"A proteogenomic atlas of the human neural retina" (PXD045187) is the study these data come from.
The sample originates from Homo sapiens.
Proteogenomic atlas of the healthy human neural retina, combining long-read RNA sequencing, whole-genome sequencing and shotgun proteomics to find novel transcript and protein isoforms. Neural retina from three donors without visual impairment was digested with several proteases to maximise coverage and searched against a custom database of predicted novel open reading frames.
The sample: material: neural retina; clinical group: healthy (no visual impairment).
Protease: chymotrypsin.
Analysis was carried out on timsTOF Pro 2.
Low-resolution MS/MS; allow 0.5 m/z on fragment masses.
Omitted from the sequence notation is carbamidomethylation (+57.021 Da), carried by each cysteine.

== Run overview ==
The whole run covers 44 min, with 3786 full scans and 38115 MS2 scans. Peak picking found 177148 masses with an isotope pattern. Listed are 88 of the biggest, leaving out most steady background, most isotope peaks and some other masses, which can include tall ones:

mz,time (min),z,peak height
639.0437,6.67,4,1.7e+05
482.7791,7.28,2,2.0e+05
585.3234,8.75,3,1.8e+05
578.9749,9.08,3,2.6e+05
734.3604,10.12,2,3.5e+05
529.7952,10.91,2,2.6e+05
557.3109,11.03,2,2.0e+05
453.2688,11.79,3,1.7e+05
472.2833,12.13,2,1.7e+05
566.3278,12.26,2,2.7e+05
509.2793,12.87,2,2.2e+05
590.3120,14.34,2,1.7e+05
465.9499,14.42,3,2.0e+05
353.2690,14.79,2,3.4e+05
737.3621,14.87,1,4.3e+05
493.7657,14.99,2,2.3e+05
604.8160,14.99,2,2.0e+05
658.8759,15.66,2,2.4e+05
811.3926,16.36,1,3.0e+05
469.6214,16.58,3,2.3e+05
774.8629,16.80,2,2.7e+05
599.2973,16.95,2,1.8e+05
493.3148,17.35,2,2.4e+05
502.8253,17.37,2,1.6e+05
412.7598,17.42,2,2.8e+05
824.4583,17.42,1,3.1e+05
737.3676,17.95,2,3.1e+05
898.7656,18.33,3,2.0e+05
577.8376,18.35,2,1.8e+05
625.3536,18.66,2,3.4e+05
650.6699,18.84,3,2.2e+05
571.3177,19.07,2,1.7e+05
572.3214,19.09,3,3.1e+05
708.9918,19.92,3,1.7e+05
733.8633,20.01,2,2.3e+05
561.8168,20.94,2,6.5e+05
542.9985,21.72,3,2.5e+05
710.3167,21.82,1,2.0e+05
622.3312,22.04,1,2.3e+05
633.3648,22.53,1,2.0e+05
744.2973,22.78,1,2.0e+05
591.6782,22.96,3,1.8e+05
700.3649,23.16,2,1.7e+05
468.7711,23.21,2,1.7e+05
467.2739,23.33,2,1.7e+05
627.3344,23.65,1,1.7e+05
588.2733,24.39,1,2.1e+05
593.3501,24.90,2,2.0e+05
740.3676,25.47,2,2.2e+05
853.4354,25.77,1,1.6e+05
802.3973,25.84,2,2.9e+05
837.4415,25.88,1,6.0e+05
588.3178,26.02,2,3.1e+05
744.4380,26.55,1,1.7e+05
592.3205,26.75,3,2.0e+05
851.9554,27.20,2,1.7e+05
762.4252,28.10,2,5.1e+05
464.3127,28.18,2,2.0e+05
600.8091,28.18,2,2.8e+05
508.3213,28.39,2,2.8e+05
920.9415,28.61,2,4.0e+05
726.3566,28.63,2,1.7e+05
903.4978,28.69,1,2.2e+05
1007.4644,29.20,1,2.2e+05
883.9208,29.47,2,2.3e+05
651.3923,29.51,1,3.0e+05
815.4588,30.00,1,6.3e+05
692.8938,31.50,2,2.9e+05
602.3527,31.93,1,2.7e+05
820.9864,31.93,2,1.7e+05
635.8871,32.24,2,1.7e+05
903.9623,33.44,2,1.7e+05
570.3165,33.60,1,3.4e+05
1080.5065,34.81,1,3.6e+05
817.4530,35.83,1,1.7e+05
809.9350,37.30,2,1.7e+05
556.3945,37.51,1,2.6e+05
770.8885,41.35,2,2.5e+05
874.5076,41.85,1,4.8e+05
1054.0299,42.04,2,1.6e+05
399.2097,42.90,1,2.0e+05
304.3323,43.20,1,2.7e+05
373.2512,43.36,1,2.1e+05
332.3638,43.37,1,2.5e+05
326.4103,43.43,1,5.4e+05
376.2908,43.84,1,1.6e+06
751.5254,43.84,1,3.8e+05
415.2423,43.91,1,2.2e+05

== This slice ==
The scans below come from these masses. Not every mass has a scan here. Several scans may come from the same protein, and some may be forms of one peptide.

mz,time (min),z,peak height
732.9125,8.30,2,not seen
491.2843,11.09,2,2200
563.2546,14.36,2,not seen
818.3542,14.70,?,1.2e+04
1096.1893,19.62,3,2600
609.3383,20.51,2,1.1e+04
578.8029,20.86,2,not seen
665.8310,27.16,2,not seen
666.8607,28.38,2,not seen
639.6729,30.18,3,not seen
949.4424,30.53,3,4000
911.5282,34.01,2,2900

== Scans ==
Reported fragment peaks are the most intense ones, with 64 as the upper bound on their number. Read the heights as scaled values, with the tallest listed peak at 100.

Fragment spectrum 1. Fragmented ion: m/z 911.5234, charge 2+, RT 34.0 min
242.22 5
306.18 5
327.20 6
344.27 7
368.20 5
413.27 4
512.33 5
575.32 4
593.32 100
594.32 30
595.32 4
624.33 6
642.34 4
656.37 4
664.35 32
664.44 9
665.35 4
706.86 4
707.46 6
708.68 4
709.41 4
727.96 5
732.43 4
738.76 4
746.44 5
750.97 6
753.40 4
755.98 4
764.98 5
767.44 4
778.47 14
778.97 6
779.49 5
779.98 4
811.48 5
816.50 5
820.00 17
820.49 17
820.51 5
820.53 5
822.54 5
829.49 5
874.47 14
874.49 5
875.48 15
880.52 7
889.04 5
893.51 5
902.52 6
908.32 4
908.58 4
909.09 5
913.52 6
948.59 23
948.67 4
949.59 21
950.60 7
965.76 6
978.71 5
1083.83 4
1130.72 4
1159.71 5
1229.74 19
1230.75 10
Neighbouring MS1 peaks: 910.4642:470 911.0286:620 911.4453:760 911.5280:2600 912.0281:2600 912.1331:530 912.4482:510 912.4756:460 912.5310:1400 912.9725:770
Annotated peaks: 593.32 = y(5), 664.35 = y(6), 594.32 = y(5) 13C, 948.59 = b(9), 1229.74 = b(12), 820.00 = b(16)-H2O 2+, 820.49 = b(8), 778.47 = b(15) 2+, 874.47 = y(8), 1230.75 = b(12) 13C, 707.46 = b(7), 902.52 = precursor-H2O 2+, 368.20 = y(3), 242.22 = b(2), 1130.72 = a(11), 575.32 = y(5)-H2O
Assignment: LKTPPAVLQPIAPQTTF
Reliability: 99%
From: Cell division cycle and apoptosis regulator protein 1 (CCAR1, Q8IX12)

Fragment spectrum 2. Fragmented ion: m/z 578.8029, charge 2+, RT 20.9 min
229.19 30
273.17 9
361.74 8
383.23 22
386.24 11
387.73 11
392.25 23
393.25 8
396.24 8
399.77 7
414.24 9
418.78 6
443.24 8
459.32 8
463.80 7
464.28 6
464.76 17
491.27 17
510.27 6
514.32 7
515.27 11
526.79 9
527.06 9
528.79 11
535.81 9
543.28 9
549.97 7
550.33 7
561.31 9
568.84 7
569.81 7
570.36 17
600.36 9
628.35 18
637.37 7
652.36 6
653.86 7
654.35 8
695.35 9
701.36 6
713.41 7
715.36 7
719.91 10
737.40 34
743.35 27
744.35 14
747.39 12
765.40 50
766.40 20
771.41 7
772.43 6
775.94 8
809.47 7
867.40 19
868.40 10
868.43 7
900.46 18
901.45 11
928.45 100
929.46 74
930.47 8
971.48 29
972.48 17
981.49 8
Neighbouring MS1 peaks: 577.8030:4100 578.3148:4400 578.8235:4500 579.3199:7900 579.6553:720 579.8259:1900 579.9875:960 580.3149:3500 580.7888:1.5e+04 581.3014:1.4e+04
Annotated peaks: 928.45 = b(8), 929.46 = b(8) 13C, 765.40 = b(7), 737.40 = a(7), 229.19 = y(2) or a(3), 971.48 = y(8), 392.25 = y(3), 383.23 = b(7) 2+, 766.40 = b(7) 13C, 900.46 = y(7), 628.35 = b(6), 972.48 = y(8) 13C, 464.76 = b(8) 2+, 747.39 = b(7)-H2O, 515.27 = b(5), 386.24 = b(4), 901.45 = y(7) 13C, 600.36 = a(6), 393.25 = y(3) 13C, 550.33 = y(9) 2+, 771.41 = y(6)
Assignment: GKAEELHYPL
Reliability: 99%
From: Reticulocalbin-2 (RCN2, Q14257)

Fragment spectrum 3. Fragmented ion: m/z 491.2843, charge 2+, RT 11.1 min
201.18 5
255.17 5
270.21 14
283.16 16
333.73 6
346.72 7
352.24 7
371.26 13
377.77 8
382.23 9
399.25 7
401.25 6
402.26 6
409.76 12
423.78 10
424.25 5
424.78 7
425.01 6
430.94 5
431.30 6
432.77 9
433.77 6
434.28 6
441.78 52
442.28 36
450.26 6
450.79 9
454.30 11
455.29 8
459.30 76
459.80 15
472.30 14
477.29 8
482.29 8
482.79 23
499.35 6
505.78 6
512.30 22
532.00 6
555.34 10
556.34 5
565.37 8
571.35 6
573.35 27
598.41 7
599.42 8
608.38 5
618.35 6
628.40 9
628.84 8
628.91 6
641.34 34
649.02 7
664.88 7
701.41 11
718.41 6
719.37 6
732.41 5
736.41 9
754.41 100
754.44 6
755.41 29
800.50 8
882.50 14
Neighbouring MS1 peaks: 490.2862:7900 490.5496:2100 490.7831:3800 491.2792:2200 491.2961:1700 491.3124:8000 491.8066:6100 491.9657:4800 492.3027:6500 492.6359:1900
Annotated peaks: 754.41 = y(6), 441.78 = y(7) 2+, 641.34 = y(5), 512.30 = y(4), 283.16 = y(2), 882.50 = y(7), 736.41 = y(6)-H2O, 432.77 = y(7)-H2O 2+, 482.29 = precursor-H2O 2+, 377.77 = y(6) 2+, 800.50 = b(7), 598.41 = b(5)
Assignment: VKLEKTTY
Reliability: 99%
From: ADP-sugar pyrophosphatase (NUDT5, Q9UKK9)

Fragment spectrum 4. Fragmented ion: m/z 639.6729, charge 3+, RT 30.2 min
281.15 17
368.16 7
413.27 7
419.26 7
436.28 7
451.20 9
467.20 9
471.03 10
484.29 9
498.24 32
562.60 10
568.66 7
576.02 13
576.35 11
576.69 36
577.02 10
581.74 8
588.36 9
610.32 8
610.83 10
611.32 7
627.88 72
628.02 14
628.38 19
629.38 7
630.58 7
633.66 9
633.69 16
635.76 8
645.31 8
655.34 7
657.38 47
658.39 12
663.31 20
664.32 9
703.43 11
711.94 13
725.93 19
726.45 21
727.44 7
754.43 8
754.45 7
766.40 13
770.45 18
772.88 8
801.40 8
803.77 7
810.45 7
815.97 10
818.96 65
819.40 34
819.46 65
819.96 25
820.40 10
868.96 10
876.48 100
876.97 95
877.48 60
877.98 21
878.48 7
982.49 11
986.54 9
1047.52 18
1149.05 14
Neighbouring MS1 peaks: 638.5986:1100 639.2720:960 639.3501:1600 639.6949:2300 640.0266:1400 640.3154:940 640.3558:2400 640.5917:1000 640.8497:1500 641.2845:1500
Annotated peaks: 876.48 = b(16) 2+, 627.88 = b(11) 2+, 819.46 = y(7), 818.96 = b(15) 2+, 657.38 = b(6), 663.31 = y(6), 725.93 = b(13) 2+, 770.45 = b(7), 281.15 = y(2), 633.69 = precursor-H2O 3+, 658.39 = b(6) 13C, 467.20 = y(4), 664.32 = y(6) 13C, 484.29 = b(9)-H2O 2+ or b(13) 3+, 801.40 = y(7)-H2O, 754.43 = b(14) 2+, 645.31 = y(6)-H2O, 436.28 = b(8) 2+
Assignment: KATLENITNLRPVGEDF
Reliability: 99%
From: CXXC motif containing zinc binding protein (CZIB, Q9NWV4)

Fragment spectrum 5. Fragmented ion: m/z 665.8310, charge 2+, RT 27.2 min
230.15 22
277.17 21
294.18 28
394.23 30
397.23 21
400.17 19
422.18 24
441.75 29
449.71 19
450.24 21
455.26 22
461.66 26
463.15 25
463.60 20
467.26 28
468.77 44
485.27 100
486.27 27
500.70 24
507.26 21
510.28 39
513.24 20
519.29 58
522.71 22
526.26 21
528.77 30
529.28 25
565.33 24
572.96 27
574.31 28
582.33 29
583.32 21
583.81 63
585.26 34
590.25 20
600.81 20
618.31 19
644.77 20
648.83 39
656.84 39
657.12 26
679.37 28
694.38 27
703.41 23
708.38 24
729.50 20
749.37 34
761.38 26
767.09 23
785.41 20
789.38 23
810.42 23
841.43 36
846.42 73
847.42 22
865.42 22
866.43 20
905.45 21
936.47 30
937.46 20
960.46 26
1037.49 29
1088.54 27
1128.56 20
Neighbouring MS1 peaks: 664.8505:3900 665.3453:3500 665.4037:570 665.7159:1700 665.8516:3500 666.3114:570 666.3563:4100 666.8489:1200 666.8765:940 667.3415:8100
Annotated peaks: 485.27 = b(5), 846.42 = y(7), 519.29 = b(10) 2+, 468.77 = b(9) 2+, 656.84 = precursor-H2O 2+, 749.37 = y(6), 936.47 = b(9), 582.33 = b(6), 1037.49 = b(10), 294.18 = y(2), 467.26 = b(5)-H2O, 679.37 = b(7), 486.27 = b(5) 13C, 1088.54 = y(9), 960.46 = y(8), 565.33 = b(6)-NH3, 865.42 = b(8), 277.17 = y(2)-NH3, 937.46 = b(9) 13C
Assignment: GGQKNPPWATQF
Reliability: 99%
From: Cell division cycle and apoptosis regulator protein 1 (CCAR1, Q8IX12)

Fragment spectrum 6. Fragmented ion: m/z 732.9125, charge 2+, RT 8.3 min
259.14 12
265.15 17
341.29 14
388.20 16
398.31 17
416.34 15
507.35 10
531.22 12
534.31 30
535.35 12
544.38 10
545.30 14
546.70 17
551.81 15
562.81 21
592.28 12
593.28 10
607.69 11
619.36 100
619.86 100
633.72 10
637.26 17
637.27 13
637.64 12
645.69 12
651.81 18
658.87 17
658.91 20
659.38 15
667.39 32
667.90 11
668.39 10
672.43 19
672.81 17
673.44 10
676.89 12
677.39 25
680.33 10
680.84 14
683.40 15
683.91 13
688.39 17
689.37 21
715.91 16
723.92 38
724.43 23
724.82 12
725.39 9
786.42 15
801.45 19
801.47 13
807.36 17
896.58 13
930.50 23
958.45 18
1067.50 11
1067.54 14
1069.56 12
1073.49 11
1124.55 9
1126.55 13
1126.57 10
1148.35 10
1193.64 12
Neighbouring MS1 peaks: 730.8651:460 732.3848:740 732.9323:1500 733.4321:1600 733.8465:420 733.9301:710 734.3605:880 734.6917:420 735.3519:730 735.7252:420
Annotated peaks: 619.36 = y(10) 2+, 723.92 = precursor-H2O 2+, 667.39 = b(11) 2+, 534.31 = y(8) 2+, 930.50 = y(7), 562.81 = y(9) 2+, 801.45 = y(6), 672.43 = y(5), 398.31 = b(4), 683.40 = y(11) 2+, 416.34 = y(3), 1067.54 = y(8), 341.29 = b(3), 535.35 = b(5), 544.38 = y(4), 507.35 = a(5), 1124.55 = y(9)
Assignment: VKLGHEEQQKRL
Reliability: 99%
From: Reticulocalbin-2 (RCN2, Q14257)

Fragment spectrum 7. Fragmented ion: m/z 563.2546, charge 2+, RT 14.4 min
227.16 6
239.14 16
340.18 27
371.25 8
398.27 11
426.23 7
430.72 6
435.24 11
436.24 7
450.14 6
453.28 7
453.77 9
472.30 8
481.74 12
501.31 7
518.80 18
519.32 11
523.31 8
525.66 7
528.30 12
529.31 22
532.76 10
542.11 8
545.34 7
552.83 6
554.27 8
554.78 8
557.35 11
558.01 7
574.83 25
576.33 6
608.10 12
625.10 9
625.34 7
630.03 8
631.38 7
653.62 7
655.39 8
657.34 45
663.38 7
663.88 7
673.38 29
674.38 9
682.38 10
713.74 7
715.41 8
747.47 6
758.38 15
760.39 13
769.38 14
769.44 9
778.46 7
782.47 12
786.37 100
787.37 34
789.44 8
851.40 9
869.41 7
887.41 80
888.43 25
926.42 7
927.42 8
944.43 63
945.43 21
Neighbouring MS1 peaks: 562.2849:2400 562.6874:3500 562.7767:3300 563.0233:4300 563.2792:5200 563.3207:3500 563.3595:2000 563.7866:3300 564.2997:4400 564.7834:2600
Annotated peaks: 786.37 = b(6), 887.41 = b(7), 944.43 = b(8), 657.34 = b(5), 787.37 = b(6) 13C, 340.18 = y(3), 888.43 = b(7) 13C, 945.43 = b(8) 13C, 239.14 = y(2), 758.38 = a(6), 769.38 = b(6)-NH3, 528.30 = b(4), 371.25 = a(3), 554.27 = precursor-H2O 2+, 927.42 = b(8)-NH3, 869.41 = b(7)-H2O, 926.42 = b(8)-H2O
Assignment: RELEEETGY
Reliability: 90%
From: ADP-sugar pyrophosphatase (NUDT5, Q9UKK9)

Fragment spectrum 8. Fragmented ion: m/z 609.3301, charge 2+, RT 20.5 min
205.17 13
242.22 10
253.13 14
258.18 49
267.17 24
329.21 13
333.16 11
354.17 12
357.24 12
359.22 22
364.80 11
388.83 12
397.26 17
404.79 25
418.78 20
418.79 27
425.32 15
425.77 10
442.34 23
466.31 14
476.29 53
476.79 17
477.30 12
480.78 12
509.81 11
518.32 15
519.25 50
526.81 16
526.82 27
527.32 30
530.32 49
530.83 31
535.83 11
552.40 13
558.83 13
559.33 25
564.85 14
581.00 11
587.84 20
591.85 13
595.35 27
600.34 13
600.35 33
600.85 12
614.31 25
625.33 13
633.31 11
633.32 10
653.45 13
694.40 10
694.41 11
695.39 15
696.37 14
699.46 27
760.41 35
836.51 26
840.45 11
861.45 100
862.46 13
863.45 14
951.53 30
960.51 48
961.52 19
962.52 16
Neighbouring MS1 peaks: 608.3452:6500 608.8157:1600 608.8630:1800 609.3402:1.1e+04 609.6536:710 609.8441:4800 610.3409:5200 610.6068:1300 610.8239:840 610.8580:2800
Annotated peaks: 861.45 = y(7), 476.29 = b(9) 2+, 519.25 = y(4), 258.18 = b(3), 530.32 = y(9) 2+, 960.51 = y(8), 760.41 = y(6), 600.35 = precursor-H2O 2+, 951.53 = b(9), 699.46 = b(7), 836.51 = b(8), 614.31 = y(5)-H2O, 267.17 = y(2), 961.52 = y(8) 13C, 558.83 = y(10) 2+, 329.21 = a(4), 862.46 = y(7) 13C, 480.78 = y(8) 2+, 357.24 = b(4)
Assignment: TGVVTKLHDTF
Reliability: 99%
From: Cell division cycle and apoptosis regulator protein 1 (CCAR1, Q8IX12)

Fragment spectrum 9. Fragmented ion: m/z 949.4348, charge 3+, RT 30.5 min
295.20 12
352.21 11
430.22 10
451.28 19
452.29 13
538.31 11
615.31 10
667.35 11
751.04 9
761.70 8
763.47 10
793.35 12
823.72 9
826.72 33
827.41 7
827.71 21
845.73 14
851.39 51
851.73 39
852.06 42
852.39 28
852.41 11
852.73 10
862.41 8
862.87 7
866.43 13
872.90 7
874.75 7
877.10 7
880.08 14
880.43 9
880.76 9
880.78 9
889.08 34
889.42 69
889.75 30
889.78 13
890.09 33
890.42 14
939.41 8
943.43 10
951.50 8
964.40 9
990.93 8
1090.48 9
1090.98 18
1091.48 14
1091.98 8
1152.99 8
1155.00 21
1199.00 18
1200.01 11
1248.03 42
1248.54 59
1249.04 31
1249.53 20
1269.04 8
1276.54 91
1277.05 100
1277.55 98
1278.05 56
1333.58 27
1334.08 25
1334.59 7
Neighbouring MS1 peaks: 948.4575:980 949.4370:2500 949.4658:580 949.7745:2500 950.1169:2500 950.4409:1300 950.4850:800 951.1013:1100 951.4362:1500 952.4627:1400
Annotated peaks: 1277.05 = b(22) 2+, 889.42 = b(23) 3+, 1248.54 = b(21) 2+, 851.39 = b(22) 3+, 1333.58 = b(23) 2+, 1155.00 = b(19) 2+, 451.28 = y(4), 1199.00 = b(20) 2+, 1090.98 = b(18) 2+, 866.43 = y(8), 295.20 = y(2), 667.35 = y(6), 538.31 = y(5), 352.21 = y(3), 615.31 = b(10) 2+, 430.22 = b(4), 943.43 = precursor-H2O 3+, 1152.99 = y(19) 2+, 862.41 = b(14) 2+, 990.93 = b(16) 2+
Assignment: SDINLQEKDWTDYDEKAQESVGIY
Reliability: 90%
From: CXXC motif containing zinc binding protein (CZIB, Q9NWV4)

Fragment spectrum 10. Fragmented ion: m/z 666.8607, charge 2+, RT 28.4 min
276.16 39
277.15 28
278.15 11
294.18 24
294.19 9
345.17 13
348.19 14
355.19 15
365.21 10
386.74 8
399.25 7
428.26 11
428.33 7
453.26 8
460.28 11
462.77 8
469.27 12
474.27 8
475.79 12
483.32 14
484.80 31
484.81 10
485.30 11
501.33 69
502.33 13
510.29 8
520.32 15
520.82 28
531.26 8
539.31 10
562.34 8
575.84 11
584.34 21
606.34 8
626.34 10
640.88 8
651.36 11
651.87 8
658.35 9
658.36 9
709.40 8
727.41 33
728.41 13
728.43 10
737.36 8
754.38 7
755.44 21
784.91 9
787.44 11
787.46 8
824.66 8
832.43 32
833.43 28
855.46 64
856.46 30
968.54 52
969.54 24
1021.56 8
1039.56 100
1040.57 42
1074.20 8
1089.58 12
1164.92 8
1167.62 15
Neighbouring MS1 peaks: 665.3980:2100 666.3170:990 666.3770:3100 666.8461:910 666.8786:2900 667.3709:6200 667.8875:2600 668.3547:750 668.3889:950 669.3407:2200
Annotated peaks: 1039.56 = b(10), 501.33 = b(5), 855.46 = b(8), 968.54 = b(9), 1040.57 = b(10) 13C, 276.16 = y(2)-H2O, 727.41 = b(7), 832.43 = y(7), 484.80 = b(9) 2+, 856.46 = b(8) 13C, 969.54 = b(9) 13C, 294.18 = y(2), 584.34 = b(11) 2+, 1167.62 = b(11), 520.32 = b(10) 2+, 348.19 = y(3)-NH3, 483.32 = b(5)-H2O, 728.41 = b(7) 13C, 502.33 = b(5) 13C, 428.26 = b(8) 2+, 460.28 = y(4)-H2O, 365.21 = y(3), 709.40 = b(7)-H2O, 1021.56 = b(10)-H2O, 606.34 = y(5)
Assignment: KTLASPEQLAQF
Reliability: 99%
From: TSC22 domain family protein 1 (TSC22D1, Q15714)

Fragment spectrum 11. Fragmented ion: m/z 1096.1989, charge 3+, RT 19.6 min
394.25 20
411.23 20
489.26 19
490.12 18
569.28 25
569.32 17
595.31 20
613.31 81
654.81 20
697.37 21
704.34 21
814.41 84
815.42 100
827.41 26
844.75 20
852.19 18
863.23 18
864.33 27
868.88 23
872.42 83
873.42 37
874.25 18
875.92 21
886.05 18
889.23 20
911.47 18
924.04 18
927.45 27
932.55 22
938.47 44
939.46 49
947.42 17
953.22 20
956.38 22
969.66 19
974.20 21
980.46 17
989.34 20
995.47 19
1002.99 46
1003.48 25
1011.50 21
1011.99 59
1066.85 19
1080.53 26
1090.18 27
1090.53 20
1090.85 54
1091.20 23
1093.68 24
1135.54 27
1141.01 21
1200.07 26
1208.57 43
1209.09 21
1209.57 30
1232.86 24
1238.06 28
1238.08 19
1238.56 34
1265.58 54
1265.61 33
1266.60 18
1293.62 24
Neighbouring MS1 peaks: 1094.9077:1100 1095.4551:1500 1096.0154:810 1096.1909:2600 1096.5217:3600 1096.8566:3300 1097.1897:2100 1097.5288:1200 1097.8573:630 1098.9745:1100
Annotated peaks: 814.41 = b(8), 872.42 = y(10), 1011.99 = b(20) 2+, 1265.58 = y(14), 938.47 = b(19)-H2O 2+, 1208.57 = b(24) 2+, 873.42 = y(10) 13C, 569.28 = b(5), 704.34 = y(8), 1090.53 = precursor-H2O 3+, 489.26 = y(6), 911.47 = b(9), 947.42 = b(19) 2+
Assignment: QAQLQTGSPPATTQPQGTTQPPAQPASQGSGPTA
Reliability: 60%
From: TSC22 domain family protein 1 (TSC22D1, Q15714), if the peptide is right

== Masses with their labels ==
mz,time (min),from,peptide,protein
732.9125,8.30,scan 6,VKLGHEEQQKRL,RCN2
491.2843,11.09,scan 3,VKLEKTTY,NUDT5
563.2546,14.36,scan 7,RELEEETGY,NUDT5
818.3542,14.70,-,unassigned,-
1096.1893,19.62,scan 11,QAQLQTGSPPATTQPQGTTQPPAQPASQGSGPTA (uncertain),"TSC22D1, if the peptide is right"
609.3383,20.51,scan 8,TGVVTKLHDTF,CCAR1
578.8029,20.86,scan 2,GKAEELHYPL,RCN2
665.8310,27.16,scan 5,GGQKNPPWATQF,CCAR1
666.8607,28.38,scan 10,KTLASPEQLAQF,TSC22D1
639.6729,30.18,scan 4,KATLENITNLRPVGEDF,CZIB
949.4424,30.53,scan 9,SDINLQEKDWTDYDEKAQESVGIY,CZIB
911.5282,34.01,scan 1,LKTPPAVLQPIAPQTTF,CCAR1

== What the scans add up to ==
- Scans 1, 5 and 8: 3 peptides of Cell division cycle and apoptosis regulator protein 1 (CCAR1, Q8IX12). These scans cover residues 5-16, 151-161 and 220-236 of its 1150 residues.
- Scans 2 and 6: 2 peptides of Reticulocalbin-2 (RCN2, Q14257). These scans cover residues 23-32 and 55-66 of its 317 residues.
- Scans 3 and 7: 2 peptides of ADP-sugar pyrophosphatase (NUDT5, Q9UKK9). These scans cover residues 29-36 and 111-119 of its 219 residues.
- Scans 4 and 9: 2 peptides of CXXC motif containing zinc binding protein (CZIB, Q9NWV4). These scans cover residues 9-25 and 128-151 of its 160 residues.